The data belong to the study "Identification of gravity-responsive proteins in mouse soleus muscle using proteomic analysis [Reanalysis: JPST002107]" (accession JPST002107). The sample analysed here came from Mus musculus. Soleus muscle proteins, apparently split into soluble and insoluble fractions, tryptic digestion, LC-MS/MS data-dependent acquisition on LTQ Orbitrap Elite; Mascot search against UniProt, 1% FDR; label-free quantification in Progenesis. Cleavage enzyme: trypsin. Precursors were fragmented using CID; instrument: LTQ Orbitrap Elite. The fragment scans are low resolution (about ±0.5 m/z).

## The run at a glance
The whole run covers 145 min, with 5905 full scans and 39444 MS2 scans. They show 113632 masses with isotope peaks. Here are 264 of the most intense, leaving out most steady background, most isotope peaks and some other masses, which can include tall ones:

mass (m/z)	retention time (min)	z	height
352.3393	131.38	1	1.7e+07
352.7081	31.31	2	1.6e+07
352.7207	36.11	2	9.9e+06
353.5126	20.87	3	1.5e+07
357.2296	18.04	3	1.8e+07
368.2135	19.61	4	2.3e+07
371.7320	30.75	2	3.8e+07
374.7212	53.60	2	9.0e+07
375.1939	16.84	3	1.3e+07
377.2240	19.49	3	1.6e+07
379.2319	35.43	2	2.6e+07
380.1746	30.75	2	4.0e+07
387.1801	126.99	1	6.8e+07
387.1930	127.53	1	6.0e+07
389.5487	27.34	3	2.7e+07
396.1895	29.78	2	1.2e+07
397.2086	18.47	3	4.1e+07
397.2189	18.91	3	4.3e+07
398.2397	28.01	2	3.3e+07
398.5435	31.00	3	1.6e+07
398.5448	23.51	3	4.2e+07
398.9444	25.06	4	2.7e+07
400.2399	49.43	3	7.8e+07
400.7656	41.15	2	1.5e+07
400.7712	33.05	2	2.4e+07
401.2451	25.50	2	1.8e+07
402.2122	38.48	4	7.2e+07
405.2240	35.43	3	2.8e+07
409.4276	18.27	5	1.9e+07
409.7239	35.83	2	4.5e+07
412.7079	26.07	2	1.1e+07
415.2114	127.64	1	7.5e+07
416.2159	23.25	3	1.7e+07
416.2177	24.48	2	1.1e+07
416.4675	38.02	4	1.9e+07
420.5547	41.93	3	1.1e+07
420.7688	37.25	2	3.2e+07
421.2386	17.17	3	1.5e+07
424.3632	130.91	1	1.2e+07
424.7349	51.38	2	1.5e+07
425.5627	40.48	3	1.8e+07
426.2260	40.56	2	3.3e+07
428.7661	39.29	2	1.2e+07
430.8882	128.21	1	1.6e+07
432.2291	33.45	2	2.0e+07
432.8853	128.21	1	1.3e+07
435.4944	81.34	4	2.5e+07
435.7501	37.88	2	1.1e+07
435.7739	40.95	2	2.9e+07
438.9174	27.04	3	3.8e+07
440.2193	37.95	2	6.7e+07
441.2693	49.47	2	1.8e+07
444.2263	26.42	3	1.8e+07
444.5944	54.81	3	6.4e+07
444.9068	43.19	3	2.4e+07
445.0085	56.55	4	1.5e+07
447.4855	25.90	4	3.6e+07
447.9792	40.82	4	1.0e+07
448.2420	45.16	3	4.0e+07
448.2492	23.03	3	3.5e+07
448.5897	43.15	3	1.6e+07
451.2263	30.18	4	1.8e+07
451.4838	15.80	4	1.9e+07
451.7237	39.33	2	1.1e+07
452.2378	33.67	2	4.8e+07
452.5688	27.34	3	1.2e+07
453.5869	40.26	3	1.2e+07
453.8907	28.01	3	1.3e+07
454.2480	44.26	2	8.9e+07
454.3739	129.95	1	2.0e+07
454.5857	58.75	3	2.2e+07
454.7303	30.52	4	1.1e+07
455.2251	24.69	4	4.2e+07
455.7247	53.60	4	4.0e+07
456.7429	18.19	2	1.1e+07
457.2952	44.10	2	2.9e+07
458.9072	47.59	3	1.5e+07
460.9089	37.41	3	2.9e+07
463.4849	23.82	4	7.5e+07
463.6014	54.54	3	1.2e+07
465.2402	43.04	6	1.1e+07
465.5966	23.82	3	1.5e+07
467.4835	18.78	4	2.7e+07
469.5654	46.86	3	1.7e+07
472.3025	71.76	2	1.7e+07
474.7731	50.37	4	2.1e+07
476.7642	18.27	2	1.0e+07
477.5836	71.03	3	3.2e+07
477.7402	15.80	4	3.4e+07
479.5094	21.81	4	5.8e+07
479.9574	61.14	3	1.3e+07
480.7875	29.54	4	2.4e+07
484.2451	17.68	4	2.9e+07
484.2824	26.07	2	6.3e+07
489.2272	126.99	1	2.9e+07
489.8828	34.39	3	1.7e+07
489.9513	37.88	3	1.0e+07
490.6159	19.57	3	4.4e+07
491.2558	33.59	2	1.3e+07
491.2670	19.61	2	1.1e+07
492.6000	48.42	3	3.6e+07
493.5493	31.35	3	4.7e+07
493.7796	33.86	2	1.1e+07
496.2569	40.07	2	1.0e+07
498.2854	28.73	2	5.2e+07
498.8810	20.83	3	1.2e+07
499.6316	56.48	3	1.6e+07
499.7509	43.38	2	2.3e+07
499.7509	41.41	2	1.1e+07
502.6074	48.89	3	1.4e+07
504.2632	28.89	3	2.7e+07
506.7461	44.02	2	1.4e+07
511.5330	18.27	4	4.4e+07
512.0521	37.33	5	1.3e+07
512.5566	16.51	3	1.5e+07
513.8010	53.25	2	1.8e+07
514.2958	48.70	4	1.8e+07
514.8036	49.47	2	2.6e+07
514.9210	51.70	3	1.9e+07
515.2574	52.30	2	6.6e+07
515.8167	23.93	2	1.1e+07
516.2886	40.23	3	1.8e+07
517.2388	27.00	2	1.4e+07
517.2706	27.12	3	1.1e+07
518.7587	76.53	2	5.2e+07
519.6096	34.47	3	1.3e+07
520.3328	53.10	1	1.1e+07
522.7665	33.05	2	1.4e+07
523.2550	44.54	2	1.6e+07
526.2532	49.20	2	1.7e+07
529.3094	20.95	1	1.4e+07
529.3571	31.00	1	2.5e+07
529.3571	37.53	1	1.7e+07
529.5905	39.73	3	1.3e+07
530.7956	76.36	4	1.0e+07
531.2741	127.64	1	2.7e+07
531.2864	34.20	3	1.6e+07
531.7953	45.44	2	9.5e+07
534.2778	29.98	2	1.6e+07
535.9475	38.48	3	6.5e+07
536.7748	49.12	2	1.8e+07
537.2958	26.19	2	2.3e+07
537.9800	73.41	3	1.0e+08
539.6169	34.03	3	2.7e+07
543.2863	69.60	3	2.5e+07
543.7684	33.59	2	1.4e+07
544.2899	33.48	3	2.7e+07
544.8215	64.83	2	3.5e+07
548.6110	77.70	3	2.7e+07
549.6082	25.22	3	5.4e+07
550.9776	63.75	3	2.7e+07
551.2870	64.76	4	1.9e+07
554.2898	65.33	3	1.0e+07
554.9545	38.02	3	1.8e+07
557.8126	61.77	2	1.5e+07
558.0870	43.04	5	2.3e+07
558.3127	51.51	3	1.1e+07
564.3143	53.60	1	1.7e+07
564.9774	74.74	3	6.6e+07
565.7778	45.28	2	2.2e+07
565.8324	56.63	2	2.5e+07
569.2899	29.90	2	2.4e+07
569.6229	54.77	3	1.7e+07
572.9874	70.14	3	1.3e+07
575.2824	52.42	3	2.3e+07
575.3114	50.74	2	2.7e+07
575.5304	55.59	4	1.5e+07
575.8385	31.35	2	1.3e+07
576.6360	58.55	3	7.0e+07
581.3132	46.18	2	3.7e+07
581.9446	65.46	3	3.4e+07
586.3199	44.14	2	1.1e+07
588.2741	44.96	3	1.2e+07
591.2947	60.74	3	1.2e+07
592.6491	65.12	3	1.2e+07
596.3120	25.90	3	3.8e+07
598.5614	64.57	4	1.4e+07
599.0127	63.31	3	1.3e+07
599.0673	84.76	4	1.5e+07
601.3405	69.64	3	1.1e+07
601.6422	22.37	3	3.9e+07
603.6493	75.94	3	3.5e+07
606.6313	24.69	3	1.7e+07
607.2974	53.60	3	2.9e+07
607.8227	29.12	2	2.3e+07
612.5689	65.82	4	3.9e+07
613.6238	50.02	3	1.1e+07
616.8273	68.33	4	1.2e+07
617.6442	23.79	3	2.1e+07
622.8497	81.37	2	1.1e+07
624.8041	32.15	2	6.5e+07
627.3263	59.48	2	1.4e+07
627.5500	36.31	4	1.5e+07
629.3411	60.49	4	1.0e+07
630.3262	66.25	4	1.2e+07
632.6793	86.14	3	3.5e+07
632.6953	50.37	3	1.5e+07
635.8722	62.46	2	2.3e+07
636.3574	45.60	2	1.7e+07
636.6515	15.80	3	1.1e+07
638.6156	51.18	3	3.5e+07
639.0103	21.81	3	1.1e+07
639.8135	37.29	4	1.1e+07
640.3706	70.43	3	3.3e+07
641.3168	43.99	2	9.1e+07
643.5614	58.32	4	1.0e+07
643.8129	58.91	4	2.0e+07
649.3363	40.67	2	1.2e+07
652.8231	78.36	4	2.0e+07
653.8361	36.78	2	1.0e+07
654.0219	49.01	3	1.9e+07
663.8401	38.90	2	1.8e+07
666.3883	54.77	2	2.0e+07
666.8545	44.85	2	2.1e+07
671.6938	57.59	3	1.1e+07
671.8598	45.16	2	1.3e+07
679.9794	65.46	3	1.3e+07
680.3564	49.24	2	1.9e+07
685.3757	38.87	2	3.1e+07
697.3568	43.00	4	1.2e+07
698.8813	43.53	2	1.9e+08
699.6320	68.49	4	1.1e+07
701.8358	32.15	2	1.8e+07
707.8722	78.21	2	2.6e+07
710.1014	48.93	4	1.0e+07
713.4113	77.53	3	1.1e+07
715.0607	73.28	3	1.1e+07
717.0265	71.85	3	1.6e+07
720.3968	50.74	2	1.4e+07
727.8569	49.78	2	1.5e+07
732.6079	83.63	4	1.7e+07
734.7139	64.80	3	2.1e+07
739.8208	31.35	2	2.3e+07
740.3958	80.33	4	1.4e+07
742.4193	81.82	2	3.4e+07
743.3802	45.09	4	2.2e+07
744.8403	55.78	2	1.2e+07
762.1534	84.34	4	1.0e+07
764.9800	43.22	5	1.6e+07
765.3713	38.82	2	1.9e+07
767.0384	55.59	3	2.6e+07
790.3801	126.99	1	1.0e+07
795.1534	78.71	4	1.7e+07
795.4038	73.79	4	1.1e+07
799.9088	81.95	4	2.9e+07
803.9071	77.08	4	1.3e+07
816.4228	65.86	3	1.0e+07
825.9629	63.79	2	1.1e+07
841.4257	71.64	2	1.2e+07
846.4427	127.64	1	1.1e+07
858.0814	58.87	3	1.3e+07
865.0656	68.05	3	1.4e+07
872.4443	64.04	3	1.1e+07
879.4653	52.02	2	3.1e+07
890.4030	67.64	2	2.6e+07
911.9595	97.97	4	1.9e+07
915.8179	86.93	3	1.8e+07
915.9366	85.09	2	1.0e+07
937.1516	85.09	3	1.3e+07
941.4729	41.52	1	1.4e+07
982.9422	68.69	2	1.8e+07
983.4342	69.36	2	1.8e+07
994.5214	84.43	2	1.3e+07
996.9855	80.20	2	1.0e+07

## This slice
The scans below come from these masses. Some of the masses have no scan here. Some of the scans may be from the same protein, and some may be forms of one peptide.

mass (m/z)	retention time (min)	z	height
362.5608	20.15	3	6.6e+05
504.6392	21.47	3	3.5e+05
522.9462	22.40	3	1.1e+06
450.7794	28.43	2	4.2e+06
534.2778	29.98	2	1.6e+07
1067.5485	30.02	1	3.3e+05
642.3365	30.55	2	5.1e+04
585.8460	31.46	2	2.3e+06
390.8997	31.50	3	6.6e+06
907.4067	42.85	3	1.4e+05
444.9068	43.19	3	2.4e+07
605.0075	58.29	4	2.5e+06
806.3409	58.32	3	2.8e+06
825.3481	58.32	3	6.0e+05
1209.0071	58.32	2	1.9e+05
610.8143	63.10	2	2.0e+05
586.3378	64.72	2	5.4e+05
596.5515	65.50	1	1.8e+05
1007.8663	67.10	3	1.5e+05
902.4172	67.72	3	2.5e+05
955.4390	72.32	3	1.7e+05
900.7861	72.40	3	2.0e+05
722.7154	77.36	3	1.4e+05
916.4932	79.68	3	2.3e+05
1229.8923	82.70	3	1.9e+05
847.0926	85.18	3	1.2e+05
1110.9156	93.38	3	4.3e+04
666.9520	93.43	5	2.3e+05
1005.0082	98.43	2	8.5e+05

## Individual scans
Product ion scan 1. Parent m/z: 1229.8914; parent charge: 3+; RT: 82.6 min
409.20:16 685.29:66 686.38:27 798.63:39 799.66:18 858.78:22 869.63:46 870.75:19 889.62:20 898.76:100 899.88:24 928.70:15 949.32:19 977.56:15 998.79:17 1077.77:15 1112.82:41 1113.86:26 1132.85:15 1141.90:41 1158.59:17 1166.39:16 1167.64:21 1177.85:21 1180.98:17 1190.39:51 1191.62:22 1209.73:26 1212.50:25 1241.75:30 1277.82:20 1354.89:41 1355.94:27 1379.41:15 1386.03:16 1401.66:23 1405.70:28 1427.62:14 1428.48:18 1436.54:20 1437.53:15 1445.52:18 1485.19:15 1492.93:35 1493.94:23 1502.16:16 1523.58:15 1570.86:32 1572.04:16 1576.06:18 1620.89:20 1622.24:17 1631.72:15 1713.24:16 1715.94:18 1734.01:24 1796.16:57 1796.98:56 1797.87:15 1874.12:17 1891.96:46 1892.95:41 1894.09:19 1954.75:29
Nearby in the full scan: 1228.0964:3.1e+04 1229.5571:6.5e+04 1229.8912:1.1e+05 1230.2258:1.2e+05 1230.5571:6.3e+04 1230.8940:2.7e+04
Labelled peaks:
409.20: y3
685.29: y5
686.38: y5 iso1
798.63: y6
799.66: y6 iso1
858.78: b16-H2O^2
869.63: y7
870.75: y7 iso1
998.79: y8
1077.77: b9
1112.82: y9
1158.59: b22-H2O^2
1167.64: b22^2
1190.39: b10 or y32-H2O^3
1241.75: y10
1277.82: b11
1354.89: y11
1355.94: y11 iso1
1405.70: b12
1502.16: b28^2
1570.86: y13
1572.04: y13 iso1
1576.06: b29^2
1620.89: b15
1715.94: b16-H2O
1734.01: b16
1891.96: b18
1892.95: b18 iso1
Best candidate: TFHEASEDC(cam)ISQGGTLGTPQ(deam)SELENEALFEYAR
Probability correct: 0.65
Other candidates: TFHEASEDC(cam)ISQGGTLGTPQSELENEALFEYAR selected as M+1 (0.25)
From: Tetranectin (Clec3b, P43025)

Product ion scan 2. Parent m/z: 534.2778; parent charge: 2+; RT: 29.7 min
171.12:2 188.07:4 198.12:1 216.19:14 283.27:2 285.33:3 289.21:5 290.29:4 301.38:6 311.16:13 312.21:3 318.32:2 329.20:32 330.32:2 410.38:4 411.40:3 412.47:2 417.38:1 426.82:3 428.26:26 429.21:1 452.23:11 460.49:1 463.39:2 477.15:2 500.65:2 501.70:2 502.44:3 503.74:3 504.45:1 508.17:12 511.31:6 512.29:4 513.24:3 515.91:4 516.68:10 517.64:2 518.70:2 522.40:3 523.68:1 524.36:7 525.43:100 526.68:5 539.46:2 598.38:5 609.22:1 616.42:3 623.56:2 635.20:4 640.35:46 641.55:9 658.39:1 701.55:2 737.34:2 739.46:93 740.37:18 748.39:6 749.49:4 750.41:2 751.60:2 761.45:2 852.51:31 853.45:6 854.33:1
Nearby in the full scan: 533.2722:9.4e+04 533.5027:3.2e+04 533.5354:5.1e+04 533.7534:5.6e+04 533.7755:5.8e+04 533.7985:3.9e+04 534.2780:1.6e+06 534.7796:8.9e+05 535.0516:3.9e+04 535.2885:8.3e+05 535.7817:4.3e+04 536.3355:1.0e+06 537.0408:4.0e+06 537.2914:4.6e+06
Labelled peaks:
188.07: a2
216.19: b2
289.21: y2
301.38: a3
311.16: b3-H2O
329.20: b3
410.38: b4-H2O
426.82: y7^2
428.26: b4
429.21: b4 iso1
452.23: y3
511.31: b5-H2O
525.43: parent-H2O^2
598.38: b6-H2O
616.42: b6
640.35: y5
641.55: y5 iso1
739.46: y6
740.37: y6 iso1
761.45: b7-H2O
852.51: y7
853.45: y7 iso1
Best candidate: NTIVTSYNR
Probability correct: 0.99
From: Aconitate hydratase, mitochondrial (Aco2, Q99KI0)

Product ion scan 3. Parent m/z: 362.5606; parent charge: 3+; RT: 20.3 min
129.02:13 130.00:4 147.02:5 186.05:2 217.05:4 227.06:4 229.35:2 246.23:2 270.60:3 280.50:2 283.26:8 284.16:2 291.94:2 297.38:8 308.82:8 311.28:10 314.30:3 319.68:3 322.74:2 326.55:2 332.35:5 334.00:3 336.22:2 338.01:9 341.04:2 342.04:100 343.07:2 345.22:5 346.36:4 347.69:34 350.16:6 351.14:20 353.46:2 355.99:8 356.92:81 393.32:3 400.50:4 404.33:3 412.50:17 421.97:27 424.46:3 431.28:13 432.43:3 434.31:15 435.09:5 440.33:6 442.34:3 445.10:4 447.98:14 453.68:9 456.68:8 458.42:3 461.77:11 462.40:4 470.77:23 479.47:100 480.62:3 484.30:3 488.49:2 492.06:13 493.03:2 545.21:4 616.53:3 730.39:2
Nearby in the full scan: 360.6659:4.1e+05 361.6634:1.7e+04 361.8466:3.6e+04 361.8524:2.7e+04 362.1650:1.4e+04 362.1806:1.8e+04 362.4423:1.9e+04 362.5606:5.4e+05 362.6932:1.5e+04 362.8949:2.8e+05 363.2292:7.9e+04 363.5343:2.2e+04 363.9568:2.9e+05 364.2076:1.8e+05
Labelled peaks:
129.02: y1-H2O
147.02: y1
246.23: y2
342.04: y3-H2O
421.97: y7^2
431.28: y4
432.43: y4 iso1
461.77: b8-NH3^2 or b8-H2O^2
479.47: y8^2
Best candidate: KDLLK(cam)ANVK
Probability correct: 0.70
Other candidates: other (0.30)
From: Malate dehydrogenase, cytoplasmic (Mdh1, P14152), if the peptide is right

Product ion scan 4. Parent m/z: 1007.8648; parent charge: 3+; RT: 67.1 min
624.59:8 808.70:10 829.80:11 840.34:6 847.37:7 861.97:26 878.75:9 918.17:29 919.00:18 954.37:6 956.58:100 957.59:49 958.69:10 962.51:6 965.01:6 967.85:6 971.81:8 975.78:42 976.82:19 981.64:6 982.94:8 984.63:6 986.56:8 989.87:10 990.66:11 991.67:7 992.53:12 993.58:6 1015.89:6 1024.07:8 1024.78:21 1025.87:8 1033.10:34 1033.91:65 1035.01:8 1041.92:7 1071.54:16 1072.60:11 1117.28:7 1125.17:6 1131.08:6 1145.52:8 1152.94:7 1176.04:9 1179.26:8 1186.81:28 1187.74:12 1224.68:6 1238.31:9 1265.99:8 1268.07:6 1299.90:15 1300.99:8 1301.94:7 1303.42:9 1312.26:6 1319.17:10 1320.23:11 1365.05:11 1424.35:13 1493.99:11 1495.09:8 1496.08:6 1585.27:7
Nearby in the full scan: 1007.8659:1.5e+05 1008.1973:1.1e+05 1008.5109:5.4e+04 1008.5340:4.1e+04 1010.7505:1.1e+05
Labelled peaks:
808.70: b7
861.97: b15^2
878.75: y15^2 or b8-NH3
918.17: b16^2
956.58: y8
957.59: y8 iso1
975.78: b17^2
1024.78: b9
1025.87: b9 iso1
1033.10: b18^2
1071.54: y9
1072.60: y9 iso1
1117.28: b20^2
1152.94: b10
1186.81: y10
1187.74: y10 iso1
1238.31: b22^2
1265.99: b11
1299.90: y11
1300.99: y11 iso1
1365.05: b12
1493.99: y13
1495.09: y13 iso1
1585.27: b14
Best candidate: LNRPLTLSEKIVYGHLDDPANQEIER selected as M+1
Probability correct: 0.90
From: Aconitate hydratase, mitochondrial (Aco2, Q99KI0)

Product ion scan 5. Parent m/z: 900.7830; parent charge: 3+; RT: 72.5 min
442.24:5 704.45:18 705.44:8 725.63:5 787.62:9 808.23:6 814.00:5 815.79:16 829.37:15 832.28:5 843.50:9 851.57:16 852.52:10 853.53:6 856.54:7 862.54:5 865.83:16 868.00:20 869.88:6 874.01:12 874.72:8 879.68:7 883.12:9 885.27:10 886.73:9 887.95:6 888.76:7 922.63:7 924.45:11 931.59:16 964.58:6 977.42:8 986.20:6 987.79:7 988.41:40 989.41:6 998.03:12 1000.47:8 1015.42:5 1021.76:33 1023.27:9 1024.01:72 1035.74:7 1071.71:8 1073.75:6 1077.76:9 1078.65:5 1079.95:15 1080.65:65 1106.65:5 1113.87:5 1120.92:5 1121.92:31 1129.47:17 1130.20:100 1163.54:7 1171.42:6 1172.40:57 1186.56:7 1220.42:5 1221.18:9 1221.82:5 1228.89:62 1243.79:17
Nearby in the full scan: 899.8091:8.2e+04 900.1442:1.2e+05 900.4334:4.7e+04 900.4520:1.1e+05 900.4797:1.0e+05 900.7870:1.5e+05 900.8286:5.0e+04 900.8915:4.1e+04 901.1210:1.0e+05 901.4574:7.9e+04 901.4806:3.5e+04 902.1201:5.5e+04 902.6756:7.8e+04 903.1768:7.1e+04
Labelled peaks:
442.24: b5
787.62: y12^2
815.79: y13^2
931.59: y15^2
988.41: y16^2
1000.47: y7-H2O
1024.01: y17^2
1071.71: y18-H2O^2
1080.65: y18^2
1129.47: y8-NH3
1130.20: y19^2
1163.54: b21^2
1221.18: b22^2
1243.79: y22^2
Best candidate: DVGGIVLANAC(cam)GPC(cam)IGQWDRK(cm)DIK
Probability correct: 0.65
Other candidates: other (0.35)
From: Aconitate hydratase, mitochondrial (Aco2, Q99KI0), if the peptide is right

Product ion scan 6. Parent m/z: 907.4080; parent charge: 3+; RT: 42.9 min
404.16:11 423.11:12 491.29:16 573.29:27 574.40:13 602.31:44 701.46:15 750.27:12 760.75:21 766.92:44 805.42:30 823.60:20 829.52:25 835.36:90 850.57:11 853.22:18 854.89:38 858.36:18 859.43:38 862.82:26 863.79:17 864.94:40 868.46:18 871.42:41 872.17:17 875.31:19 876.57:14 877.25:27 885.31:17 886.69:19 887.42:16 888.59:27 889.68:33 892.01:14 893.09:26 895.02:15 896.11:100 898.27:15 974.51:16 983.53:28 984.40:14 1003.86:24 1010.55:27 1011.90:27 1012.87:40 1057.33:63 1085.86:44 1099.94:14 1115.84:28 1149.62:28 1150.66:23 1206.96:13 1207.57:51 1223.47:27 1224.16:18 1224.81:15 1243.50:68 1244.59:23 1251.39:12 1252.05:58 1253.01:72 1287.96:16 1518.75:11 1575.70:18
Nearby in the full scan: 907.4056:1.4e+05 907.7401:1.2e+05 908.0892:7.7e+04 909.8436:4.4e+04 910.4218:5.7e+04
Labelled peaks: no ion series assigned
Best candidate: no confident match

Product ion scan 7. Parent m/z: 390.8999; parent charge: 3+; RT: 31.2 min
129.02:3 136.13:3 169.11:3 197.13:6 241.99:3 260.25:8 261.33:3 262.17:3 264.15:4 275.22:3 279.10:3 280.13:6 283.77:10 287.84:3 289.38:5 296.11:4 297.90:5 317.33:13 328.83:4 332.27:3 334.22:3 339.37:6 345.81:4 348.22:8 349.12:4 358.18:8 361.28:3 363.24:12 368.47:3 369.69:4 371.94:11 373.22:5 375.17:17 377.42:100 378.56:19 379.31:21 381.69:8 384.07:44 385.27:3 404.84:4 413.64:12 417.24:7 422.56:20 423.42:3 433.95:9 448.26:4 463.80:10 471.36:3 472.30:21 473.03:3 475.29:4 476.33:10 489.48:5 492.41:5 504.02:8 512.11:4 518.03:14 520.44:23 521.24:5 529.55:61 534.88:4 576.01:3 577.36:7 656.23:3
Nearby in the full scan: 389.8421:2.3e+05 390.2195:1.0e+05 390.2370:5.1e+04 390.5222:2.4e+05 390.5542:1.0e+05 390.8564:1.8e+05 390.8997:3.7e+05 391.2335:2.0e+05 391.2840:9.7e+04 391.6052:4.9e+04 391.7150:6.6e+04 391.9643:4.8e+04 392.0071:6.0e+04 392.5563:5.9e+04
Labelled peaks:
363.24: y3
384.07: b3
472.30: y8^2
476.33: y4
520.44: y9-H2O^2
529.55: y9^2
Best candidate: LNRPLTLSEK
Probability correct: 0.99
From: Aconitate hydratase, mitochondrial (Aco2, Q99KI0)

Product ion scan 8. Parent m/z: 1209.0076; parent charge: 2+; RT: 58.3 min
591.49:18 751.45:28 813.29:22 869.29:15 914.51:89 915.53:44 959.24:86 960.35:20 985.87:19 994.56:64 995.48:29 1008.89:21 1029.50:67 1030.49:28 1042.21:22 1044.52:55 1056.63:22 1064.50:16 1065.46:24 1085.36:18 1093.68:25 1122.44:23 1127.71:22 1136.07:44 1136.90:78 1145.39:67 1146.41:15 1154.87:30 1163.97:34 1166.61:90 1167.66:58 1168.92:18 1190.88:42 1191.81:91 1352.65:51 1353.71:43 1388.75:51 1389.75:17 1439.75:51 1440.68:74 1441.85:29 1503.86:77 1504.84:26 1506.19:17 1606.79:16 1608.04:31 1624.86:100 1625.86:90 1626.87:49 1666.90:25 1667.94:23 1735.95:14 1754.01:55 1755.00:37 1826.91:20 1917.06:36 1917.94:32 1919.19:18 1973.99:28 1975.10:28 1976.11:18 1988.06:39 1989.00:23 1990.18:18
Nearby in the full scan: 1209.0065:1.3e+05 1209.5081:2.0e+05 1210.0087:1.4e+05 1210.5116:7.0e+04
Labelled peaks:
591.49: y4
751.45: y5
813.29: y12^2
914.51: y6
915.53: y6 iso1
959.24: y14^2
994.56: y15^2
1029.50: y7
1030.49: y7 iso1
1093.68: y17^2
1136.07: b19^2
1166.61: y8
1167.66: y8 iso1
1352.65: y9
1353.71: y9 iso1
1388.75: b13
1389.75: b13 iso1
1439.75: y10
1503.86: b14
1504.84: b14 iso1
1606.79: y12-H2O
1624.86: y12
1625.86: y12 iso1
1666.90: b15
1667.94: b15 iso1
1754.01: y13
1755.00: y13 iso1
1826.91: b16
1917.06: y14
1917.94: y14 iso1
1973.99: b17
1975.10: b17 iso1
1988.06: y15
1989.00: y15 iso1
Best candidate: GSSVVAYEGQSWHDYC(cam)FHC(cam)K
Probability correct: 0.99
From: Four and a half LIM domains protein 1 (Fhl1, P97447)

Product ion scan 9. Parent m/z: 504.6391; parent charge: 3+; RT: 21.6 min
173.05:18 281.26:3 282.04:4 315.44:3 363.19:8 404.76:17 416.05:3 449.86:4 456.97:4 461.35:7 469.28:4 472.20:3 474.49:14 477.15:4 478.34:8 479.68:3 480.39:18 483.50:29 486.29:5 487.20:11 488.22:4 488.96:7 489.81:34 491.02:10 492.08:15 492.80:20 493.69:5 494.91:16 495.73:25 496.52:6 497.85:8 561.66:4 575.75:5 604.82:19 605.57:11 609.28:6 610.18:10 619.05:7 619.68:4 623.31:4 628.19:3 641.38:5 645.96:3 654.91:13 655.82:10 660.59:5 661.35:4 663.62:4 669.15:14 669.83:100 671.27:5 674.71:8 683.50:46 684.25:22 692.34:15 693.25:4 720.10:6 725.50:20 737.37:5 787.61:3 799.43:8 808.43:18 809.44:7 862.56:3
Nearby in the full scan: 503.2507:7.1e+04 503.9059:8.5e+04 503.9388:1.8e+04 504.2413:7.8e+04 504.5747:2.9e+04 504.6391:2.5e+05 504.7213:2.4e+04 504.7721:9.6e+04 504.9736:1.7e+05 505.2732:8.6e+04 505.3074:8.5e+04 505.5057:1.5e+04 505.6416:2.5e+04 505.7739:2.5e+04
Labelled peaks:
363.19: y3
619.05: b10^2
654.91: y11-H2O^2
683.50: b11^2
725.50: b5
Best candidate: K(cam)RLNRPLTLSEK
Probability correct: 0.20
Other candidates: (cam)-KRLNRPLTLSEK (0.10); other (0.70)
From: Aconitate hydratase, mitochondrial (Aco2, Q99KI0), if the peptide is right

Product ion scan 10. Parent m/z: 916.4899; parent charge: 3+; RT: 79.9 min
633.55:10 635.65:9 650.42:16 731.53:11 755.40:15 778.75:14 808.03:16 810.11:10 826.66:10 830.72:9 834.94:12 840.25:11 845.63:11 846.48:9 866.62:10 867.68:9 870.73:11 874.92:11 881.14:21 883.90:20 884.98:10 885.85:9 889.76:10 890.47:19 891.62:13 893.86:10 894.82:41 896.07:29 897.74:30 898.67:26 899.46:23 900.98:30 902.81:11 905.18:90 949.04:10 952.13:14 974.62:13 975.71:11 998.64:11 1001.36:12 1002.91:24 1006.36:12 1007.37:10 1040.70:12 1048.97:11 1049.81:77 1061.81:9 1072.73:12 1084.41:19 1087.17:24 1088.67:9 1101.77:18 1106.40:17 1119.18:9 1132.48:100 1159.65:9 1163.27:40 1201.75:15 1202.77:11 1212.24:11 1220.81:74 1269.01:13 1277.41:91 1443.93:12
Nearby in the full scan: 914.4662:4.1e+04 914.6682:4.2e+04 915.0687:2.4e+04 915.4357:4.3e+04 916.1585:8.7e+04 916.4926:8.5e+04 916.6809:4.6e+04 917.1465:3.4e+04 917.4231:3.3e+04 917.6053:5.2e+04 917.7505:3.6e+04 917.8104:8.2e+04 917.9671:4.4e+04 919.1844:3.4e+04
Labelled peaks:
650.42: b6
731.53: y7
778.75: y15^2
845.63: y8
949.04: y18^2
952.13: b18^2
974.62: y9
1006.36: y19^2
1049.81: y20^2
1101.77: b21^2
1106.40: y21^2
1163.27: y22^2
1201.75: y11
1202.77: y11 iso1
1220.81: y23^2
1277.41: y24^2
Best candidate: GHLDNISNN(deam)LLIGAINIENGKANSVR
Probability correct: 0.50
Other candidates: GHLDNISNNLLIGAINIEN(deam)GKANSVR (0.25); GHLDNISNNLLIGAIN(deam)IENGKANSVR (0.10); GHLDNISN(deam)NLLIGAINIENGKANSVR (0.10)
From: Aconitate hydratase, mitochondrial (Aco2, Q99KI0)

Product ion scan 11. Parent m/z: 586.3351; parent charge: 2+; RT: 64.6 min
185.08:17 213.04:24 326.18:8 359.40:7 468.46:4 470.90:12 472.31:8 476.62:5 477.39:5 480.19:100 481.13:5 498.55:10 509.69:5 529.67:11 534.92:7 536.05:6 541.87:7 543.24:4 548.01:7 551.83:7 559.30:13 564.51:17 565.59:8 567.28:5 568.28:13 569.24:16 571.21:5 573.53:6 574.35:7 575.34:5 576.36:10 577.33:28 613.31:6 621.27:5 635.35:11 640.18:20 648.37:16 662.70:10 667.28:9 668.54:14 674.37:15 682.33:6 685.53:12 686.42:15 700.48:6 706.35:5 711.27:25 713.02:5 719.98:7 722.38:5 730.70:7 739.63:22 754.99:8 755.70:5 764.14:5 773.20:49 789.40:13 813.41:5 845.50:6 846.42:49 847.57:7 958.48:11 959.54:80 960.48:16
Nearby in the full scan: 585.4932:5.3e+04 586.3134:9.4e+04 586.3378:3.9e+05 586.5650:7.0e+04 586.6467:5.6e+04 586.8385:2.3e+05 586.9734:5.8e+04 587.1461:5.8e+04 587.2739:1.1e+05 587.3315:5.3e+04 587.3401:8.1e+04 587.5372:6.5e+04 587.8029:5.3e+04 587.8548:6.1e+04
Labelled peaks:
185.08: a2
213.04: b2
326.18: b3
472.31: y4
480.19: y9^2 or b5-H2O
559.30: y5
577.33: parent-H2O^2
613.31: b6
674.37: y6
682.33: b7-H2O
700.48: b7
789.40: y7
813.41: b8
846.42: y8
847.57: y8 iso1
959.54: y9
960.48: y9 iso1
Best candidate: LVLGDN(deam)SLAIR
Probability correct: 0.99
From: Aspartate aminotransferase, cytoplasmic (Got1, P05201)

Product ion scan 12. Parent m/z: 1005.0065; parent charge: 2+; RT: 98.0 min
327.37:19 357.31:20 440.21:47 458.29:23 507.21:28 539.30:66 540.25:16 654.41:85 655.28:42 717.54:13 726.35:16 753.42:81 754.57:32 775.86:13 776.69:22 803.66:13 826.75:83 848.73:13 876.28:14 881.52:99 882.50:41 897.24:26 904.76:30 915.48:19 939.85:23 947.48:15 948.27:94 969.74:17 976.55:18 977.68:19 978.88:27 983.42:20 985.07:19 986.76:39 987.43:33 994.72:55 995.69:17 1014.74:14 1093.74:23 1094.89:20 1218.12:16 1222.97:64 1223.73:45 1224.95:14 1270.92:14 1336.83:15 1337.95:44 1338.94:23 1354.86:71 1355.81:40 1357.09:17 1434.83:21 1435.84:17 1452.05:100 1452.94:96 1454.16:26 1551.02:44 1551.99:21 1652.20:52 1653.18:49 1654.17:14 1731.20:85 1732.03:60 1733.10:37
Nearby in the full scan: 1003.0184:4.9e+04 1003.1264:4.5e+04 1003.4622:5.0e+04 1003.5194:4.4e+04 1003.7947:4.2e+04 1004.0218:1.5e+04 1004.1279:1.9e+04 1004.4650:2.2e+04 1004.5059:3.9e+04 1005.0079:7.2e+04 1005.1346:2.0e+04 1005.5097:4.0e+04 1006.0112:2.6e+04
Labelled peaks:
507.21: y4
654.41: y5
655.28: y5 iso1
717.54: y12-H2O^2
753.42: y6
754.57: y6 iso1
826.75: y14^2
876.28: y15^2
881.52: y7
882.50: y7 iso1
904.76: y16^2
948.27: y17^2
977.68: y8-NH3
994.72: y8
995.69: y8 iso1
1093.74: y9
1094.89: y9 iso1
1222.97: y10
1337.95: y11
1434.83: y12-NH3
1435.84: y12-NH3 iso1
1452.05: y12
1452.94: y12 iso1
1551.02: y13
1551.99: y13 iso1
1652.20: y14
1653.18: y14 iso1
Best candidate: (carb)-ASGVTVNDEVIKVFNDMK
Probability correct: 0.70
Other candidates: other (0.30)
From: Cofilin-2 (Cfl2, P45591), if the peptide is right

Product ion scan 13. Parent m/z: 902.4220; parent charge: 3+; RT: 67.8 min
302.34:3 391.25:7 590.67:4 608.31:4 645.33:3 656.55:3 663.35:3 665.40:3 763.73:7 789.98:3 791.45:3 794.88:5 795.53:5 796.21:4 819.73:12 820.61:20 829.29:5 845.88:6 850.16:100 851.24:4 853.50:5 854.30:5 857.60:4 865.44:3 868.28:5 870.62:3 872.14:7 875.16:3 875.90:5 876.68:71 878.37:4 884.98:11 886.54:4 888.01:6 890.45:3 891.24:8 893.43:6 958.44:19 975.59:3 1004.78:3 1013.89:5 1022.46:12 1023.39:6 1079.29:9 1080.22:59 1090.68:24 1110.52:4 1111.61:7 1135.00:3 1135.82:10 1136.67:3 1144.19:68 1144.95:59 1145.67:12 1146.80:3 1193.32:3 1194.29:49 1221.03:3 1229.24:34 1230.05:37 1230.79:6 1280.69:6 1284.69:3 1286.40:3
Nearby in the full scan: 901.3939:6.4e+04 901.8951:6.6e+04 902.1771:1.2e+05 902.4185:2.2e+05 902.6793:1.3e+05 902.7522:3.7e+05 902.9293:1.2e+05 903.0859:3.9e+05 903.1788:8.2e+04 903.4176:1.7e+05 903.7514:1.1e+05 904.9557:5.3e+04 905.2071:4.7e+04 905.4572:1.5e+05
Labelled peaks:
645.33: b6-H2O
663.35: b6
665.40: y10^2
791.45: b7
794.88: y12^2
819.73: y19^3
876.68: y13^2
958.44: y14^2
1022.46: y15^2
1079.29: y16^2
1135.82: y17-NH3^2
1144.19: y17^2
1229.24: y19^2
Best candidate: FTAVEDQYYC(cam)VDC(cam)YKNFVAK(cam)K
Probability correct: 0.45
Other candidates: FTAVEDQYYC(cam)VDC(cam)YK(cam)NFVAKK (0.15); other (0.40)
From: Four and a half LIM domains protein 1 (Fhl1, P97447), if the peptide is right

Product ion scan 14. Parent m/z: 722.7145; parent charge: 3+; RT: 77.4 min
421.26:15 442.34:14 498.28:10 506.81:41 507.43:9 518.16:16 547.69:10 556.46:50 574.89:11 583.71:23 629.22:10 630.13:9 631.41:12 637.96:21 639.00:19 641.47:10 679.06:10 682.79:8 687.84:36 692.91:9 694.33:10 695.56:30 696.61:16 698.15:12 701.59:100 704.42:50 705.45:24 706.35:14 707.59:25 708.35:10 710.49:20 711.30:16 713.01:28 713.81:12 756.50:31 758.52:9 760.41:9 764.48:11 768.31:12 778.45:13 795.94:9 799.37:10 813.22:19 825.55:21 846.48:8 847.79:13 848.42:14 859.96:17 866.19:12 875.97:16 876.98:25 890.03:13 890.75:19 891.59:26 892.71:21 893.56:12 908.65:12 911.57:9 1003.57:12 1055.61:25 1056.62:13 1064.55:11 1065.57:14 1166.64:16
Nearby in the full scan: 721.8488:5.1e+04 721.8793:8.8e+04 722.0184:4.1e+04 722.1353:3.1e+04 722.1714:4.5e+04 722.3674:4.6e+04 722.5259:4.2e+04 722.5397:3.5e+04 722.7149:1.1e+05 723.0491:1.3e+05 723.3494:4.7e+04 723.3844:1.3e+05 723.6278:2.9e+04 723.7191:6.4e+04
Labelled peaks:
442.34: b7^2
506.81: b8^2
518.16: y6
556.46: b9^2
631.41: y7
637.96: b10^2
641.47: b5
768.31: b12^2
778.45: y8
1055.61: y10
1056.62: y10 iso1
Best candidate: (cam)-RAKDINQEVYNFLATAGAK
Probability correct: 0.35
Other candidates: RAK(cam)DINQEVYNFLATAGAK (0.25); RAKD(cam)INQEVYNFLATAGAK (0.05); other (0.35)
From: Aconitate hydratase, mitochondrial (Aco2, Q99KI0), if the peptide is right

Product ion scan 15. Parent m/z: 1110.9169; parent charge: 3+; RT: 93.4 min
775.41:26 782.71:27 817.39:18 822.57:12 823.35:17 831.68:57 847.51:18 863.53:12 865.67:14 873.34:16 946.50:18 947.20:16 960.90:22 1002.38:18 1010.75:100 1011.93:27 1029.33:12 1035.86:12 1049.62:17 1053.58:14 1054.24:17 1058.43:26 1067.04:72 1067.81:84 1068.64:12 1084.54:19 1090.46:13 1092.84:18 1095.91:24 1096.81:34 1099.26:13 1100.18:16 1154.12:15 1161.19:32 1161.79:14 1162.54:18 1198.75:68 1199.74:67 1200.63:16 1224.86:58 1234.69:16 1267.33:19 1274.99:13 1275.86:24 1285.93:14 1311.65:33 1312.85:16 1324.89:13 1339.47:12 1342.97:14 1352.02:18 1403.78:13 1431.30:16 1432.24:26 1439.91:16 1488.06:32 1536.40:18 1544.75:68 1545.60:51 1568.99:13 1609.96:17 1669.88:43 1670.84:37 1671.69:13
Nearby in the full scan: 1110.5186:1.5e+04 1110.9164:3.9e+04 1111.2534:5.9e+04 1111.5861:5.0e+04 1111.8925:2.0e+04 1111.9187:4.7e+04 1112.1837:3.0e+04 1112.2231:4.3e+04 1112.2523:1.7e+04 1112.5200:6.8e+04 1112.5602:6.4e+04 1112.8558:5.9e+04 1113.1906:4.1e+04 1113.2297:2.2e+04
Labelled peaks:
782.71: b7
831.68: b15^2
863.53: y8
865.67: b8-H2O
873.34: b16-H2O^2
946.50: b17^2
960.90: y17^2
1010.75: y9 or b18^2
1058.43: b19-H2O^2
1067.04: b19^2
1095.91: b20^2
1161.19: b21^2
1198.75: y11
1224.86: y22^2
1234.69: b22^2
1311.65: y12
1312.85: y12 iso1
1324.89: b12
1339.47: y24^2
1342.97: b24-H2O^2
1352.02: b24^2
1439.91: y13
1544.75: b28^2
1568.99: y14
1669.88: y15
1670.84: y15 iso1
Best candidate: ARLEALKTPGTWSHITEQIGMFSFTGLNPK
Probability correct: 0.99
From: Aspartate aminotransferase, cytoplasmic (Got1, P05201)

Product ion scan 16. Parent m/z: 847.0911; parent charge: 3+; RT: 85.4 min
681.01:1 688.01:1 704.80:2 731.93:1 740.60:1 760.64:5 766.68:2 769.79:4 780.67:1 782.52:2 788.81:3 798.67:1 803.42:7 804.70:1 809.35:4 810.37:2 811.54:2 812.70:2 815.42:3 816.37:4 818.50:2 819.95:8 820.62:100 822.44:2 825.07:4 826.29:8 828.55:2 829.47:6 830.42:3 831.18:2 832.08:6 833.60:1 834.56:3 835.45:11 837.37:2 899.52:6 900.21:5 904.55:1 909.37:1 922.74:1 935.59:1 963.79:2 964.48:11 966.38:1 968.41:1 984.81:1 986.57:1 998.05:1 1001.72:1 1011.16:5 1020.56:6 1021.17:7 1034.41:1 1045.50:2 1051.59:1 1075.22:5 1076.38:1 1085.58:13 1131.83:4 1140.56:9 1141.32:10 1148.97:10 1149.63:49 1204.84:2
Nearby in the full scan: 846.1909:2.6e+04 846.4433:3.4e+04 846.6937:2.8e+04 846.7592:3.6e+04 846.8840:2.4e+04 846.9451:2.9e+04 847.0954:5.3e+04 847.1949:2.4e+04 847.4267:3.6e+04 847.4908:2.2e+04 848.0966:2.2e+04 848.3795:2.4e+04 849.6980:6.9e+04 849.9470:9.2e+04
Labelled peaks:
769.79: y12^2
826.29: y13^2
900.21: y14^2
964.48: y15^2
1011.16: b16^2
1021.17: y16^2
1085.58: y17^2
1140.56: y18-H2O^2
1149.63: y18^2
Best candidate: LQQELEFLEVQ(deam)EEYIKDEQK
Probability correct: 0.35
Other candidates: LQQELEFLEVQEEYIKDEQK selected as M+1 (0.25); LQQELEFLEVQEEYIKDEQ(deam)K (0.05); other (0.35)
From: 26S proteasome regulatory subunit 6B (Psmc4, P54775), if the peptide is right

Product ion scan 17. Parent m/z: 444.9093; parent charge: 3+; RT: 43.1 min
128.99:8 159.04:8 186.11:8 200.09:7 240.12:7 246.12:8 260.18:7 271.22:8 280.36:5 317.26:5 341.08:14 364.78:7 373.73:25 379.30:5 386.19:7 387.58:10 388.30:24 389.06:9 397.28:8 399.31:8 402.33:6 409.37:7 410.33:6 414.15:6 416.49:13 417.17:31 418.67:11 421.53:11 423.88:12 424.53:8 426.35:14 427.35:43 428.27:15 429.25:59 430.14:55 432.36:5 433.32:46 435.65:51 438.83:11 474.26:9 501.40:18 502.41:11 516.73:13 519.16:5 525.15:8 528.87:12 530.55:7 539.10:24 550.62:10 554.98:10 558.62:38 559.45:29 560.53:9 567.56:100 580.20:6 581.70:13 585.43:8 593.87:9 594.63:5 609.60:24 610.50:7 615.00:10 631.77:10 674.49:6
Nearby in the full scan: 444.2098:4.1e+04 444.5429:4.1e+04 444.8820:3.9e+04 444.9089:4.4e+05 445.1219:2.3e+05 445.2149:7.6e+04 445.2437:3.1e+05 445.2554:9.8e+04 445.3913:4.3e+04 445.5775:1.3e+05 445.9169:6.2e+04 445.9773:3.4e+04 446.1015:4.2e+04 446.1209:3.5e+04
Labelled peaks:
159.04: immonium W
200.09: b2
260.18: y2
386.19: b3
387.58: b6^2
417.17: y6^2
427.35: y3-H2O
428.27: y3-H2O iso1
474.26: y7^2
501.40: b4
567.56: y8^2
593.87: b9^2
631.77: y9^2
Best candidate: AKWDSWNK(cam)LK
Probability correct: 0.55
Other candidates: other (0.45)
From: Acyl-CoA-binding protein (Dbi, P31786), if the peptide is right

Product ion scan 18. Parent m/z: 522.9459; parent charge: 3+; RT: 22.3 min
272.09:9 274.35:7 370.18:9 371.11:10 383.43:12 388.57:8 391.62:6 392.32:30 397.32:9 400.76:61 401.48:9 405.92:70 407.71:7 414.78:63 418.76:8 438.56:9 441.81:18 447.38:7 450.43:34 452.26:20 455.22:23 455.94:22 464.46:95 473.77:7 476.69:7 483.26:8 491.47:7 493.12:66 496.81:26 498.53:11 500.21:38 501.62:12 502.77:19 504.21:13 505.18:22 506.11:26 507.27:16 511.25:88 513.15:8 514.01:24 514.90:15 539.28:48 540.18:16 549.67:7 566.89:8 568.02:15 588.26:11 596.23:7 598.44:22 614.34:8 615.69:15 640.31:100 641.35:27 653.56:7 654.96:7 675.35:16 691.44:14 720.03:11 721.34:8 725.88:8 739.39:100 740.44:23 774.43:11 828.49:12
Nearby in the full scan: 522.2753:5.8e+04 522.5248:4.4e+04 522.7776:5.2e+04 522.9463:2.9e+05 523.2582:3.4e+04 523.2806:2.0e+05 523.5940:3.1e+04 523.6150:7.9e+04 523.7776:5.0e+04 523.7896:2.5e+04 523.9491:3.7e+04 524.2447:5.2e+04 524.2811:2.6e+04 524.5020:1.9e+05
Labelled peaks:
370.18: y6^2
405.92: b7-H2O^2
414.78: b7^2
452.26: y3
464.46: b8^2
483.26: b4-NH3
500.21: b4
539.28: y4
540.18: y4 iso1
596.23: b5-H2O
598.44: y10^2
614.34: b5
640.31: y5
641.35: y5 iso1
691.44: y12^2
721.34: y6-H2O
739.39: y6
740.44: y6 iso1
828.49: b7
Best candidate: K(cam)GEKNTIVTSYNR
Probability correct: 0.35
Other candidates: (cam)-KGEKNTIVTSYNR (0.25); KGE(cam)KNTIVTSYNR (0.15); KGEK(cam)NTIVTSYNR (0.10)
From: Aconitate hydratase, mitochondrial (Aco2, Q99KI0)

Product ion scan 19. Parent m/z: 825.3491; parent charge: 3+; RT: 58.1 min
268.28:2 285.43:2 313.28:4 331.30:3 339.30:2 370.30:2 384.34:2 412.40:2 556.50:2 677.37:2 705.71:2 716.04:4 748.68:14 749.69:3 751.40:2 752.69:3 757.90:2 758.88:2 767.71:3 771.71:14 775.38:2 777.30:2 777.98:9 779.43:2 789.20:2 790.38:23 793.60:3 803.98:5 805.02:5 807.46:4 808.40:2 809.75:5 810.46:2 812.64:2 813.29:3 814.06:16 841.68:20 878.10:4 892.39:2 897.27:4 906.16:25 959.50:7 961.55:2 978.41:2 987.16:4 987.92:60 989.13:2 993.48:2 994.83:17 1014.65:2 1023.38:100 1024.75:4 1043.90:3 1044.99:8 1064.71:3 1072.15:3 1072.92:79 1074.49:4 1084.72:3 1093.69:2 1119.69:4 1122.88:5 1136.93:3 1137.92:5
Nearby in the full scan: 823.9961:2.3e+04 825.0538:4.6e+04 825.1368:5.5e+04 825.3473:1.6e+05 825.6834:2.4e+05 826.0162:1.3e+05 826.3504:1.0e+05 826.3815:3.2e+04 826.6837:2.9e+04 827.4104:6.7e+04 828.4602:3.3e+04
Labelled peaks:
331.30: b4
748.68: y10^2 or y17^3
751.40: y5
775.38: b8-H2O
841.68: y12^2
906.16: y13^2
978.41: b10
1023.38: y15^2
1072.92: y16^2
Best candidate: GSSVVAYEGQSWH(cam)DYC(cam)FHC(cam)K
Probability correct: 0.30
Other candidates: GSSVVAYEGQSWHDYC(cam)FH(cam)C(cam)K (0.30); GSSVVAYEGQSWHD(cam)YC(cam)FHC(cam)K (0.10); other (0.30)
From: Four and a half LIM domains protein 1 (Fhl1, P97447), if the peptide is right

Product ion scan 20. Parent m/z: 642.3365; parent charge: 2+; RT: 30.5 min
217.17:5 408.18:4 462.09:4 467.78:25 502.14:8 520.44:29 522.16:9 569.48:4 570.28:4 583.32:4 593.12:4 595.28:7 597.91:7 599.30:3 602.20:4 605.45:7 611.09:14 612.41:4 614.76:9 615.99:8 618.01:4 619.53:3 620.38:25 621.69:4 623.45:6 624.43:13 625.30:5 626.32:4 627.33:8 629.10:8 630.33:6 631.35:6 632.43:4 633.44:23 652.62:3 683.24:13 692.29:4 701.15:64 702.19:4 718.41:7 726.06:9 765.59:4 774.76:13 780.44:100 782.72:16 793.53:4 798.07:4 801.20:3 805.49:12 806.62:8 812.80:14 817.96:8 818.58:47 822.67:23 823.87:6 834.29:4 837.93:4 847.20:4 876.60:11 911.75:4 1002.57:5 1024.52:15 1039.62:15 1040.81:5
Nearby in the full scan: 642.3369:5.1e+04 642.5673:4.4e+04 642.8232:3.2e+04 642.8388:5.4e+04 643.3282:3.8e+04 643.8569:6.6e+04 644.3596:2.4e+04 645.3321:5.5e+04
Labelled peaks:
217.17: a2
408.18: b3
520.44: y9^2
633.44: parent-H2O^2
718.41: y6
805.49: y7
806.62: y7 iso1
876.60: y8
1024.52: b9
1039.62: y9
1040.81: y9 iso1
Best candidate: MIYASSK(cam)DAIK
Probability correct: 0.60
Other candidates: MIYASSKD(cam)AIK (0.10); other (0.30)
From: Cofilin-2 (Cfl2, P45591) (or a close relative), if the peptide is right

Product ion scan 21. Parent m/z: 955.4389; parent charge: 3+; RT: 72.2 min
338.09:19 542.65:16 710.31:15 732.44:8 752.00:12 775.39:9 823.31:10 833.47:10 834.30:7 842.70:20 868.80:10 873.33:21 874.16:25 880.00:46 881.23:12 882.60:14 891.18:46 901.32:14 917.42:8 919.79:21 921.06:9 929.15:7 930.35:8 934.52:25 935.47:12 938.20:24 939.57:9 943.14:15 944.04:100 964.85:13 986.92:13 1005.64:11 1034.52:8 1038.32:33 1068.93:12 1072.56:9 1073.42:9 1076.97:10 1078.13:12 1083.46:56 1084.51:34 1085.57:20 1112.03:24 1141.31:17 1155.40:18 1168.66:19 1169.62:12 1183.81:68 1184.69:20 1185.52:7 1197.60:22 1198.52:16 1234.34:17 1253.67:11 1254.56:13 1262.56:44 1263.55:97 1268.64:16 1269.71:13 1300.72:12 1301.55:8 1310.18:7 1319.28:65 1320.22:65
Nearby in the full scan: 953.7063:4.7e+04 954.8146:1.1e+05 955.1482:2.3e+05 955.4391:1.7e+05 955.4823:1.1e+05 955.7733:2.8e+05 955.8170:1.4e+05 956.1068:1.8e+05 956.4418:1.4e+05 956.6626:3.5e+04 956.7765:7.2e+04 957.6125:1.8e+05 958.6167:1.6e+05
Labelled peaks:
752.00: b14-H2O^2
775.39: y6
823.31: y13^2 or y20^3
873.33: b22^3
880.00: y22^3
964.85: y15^2
1034.52: y8 or b10
1038.32: y16^2
1155.40: y18^2
1183.81: y19^2
1197.60: y9
1198.52: y9 iso1
1234.34: y20^2
1262.56: y21^2
1310.18: y22-H2O^2
1319.28: y22^2
Best candidate: QVIGTGSFFPK(cam)GEDFYC(cam)VTC(cam)HETK
Probability correct: 0.55
Other candidates: QVIGTGSFFPKGE(cam)DFYC(cam)VTC(cam)HETK (0.05); QVIGTGSFFPKGED(cam)FYC(cam)VTC(cam)HETK (0.05); other (0.35)
From: Four and a half LIM domains protein 1 (Fhl1, P97447), if the peptide is right

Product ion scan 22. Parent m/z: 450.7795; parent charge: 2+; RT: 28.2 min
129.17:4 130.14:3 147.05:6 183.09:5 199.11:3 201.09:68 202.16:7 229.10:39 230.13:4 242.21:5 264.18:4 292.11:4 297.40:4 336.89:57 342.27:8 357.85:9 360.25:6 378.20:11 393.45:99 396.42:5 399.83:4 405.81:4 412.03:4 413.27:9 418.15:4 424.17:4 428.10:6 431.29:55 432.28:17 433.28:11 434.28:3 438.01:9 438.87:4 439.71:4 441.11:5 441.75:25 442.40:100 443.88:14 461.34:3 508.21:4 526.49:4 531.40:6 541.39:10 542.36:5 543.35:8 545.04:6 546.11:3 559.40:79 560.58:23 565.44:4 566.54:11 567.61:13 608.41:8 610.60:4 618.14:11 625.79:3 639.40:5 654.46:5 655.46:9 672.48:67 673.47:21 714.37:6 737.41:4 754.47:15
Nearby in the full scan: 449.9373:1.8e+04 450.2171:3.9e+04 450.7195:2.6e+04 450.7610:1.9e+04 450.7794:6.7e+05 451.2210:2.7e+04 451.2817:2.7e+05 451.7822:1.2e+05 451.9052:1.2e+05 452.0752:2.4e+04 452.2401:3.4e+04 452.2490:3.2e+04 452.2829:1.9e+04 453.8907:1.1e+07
Labelled peaks:
129.17: y1-H2O
201.09: a2
229.10: b2
336.89: y6^2
342.27: b3
360.25: y3
393.45: y7^2
413.27: y4-H2O
431.29: y4
432.28: y4 iso1
441.75: parent-H2O^2
541.39: b5
559.40: y5
560.58: y5 iso1
654.46: y6-H2O
655.46: b6
672.48: y6
673.47: y6 iso1
737.41: b7-NH3
754.47: b7
Best candidate: DLLKANVK
Probability correct: 0.99
From: Malate dehydrogenase, cytoplasmic (Mdh1, P14152)

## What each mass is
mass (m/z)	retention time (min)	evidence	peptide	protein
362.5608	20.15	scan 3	KDLLK(cam)ANVK (uncertain)	Mdh1, if the peptide is right
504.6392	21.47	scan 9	K(cam)RLNRPLTLSEK (only a guess)	Aco2, if the peptide is right
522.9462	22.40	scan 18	K(cam)GEKNTIVTSYNR (site uncertain)	Aco2
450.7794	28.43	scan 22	DLLKANVK	Mdh1
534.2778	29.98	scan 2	NTIVTSYNR	Aco2
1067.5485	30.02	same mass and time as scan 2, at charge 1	NTIVTSYNR	Aco2
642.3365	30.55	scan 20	MIYASSK(cam)DAIK (uncertain)	Cfl2 (or a close relative), if the peptide is right
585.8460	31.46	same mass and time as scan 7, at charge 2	LNRPLTLSEK	Aco2
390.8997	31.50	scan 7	LNRPLTLSEK	Aco2
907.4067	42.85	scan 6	unassigned	-
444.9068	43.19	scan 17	AKWDSWNK(cam)LK (uncertain)	Dbi, if the peptide is right
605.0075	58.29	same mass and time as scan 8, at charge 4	GSSVVAYEGQSWHDYC(cam)FHC(cam)K	Fhl1
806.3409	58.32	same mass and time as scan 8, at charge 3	GSSVVAYEGQSWHDYC(cam)FHC(cam)K	Fhl1
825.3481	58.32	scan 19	GSSVVAYEGQSWH(cam)DYC(cam)FHC(cam)K (only a guess)	Fhl1, if the peptide is right
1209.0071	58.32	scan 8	GSSVVAYEGQSWHDYC(cam)FHC(cam)K	Fhl1
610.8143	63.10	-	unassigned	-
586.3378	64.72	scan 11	LVLGDN(deam)SLAIR	Got1
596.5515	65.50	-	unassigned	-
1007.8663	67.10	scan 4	LNRPLTLSEKIVYGHLDDPANQEIER selected as M+1	Aco2
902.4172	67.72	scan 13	FTAVEDQYYC(cam)VDC(cam)YKNFVAK(cam)K (only a guess)	Fhl1, if the peptide is right
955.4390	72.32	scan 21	QVIGTGSFFPK(cam)GEDFYC(cam)VTC(cam)HETK (uncertain)	Fhl1, if the peptide is right
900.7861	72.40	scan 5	DVGGIVLANAC(cam)GPC(cam)IGQWDRK(cm)DIK (uncertain)	Aco2, if the peptide is right
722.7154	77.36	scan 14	(cam)-RAKDINQEVYNFLATAGAK (only a guess)	Aco2, if the peptide is right
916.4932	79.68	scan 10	GHLDNISNN(deam)LLIGAINIENGKANSVR (site uncertain)	Aco2
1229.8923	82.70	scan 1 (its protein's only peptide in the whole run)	TFHEASEDC(cam)ISQGGTLGTPQ(deam)SELENEALFEYAR (uncertain)	Clec3b (rests on one peptide)
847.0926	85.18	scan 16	LQQELEFLEVQ(deam)EEYIKDEQK (only a guess)	Psmc4, if the peptide is right
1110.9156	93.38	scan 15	ARLEALKTPGTWSHITEQIGMFSFTGLNPK	Got1
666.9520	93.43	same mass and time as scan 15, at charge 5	ARLEALKTPGTWSHITEQIGMFSFTGLNPK	Got1
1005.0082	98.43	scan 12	(carb)-ASGVTVNDEVIKVFNDMK (uncertain)	Cfl2, if the peptide is right

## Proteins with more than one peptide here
- Scans 2, 4, 7, 10 and 18: 5 peptides of Aconitate hydratase, mitochondrial (Aco2, Q99KI0). These scans cover residues 59-84, 462-474 and 608-633 of its 780 residues. Scans 5, 9 and 14 may belong here too.
- Scans 11 and 15: 2 peptides of Aspartate aminotransferase, cytoplasmic (Got1, P05201). These scans cover residues 87-97 and 340-369 of its 413 residues.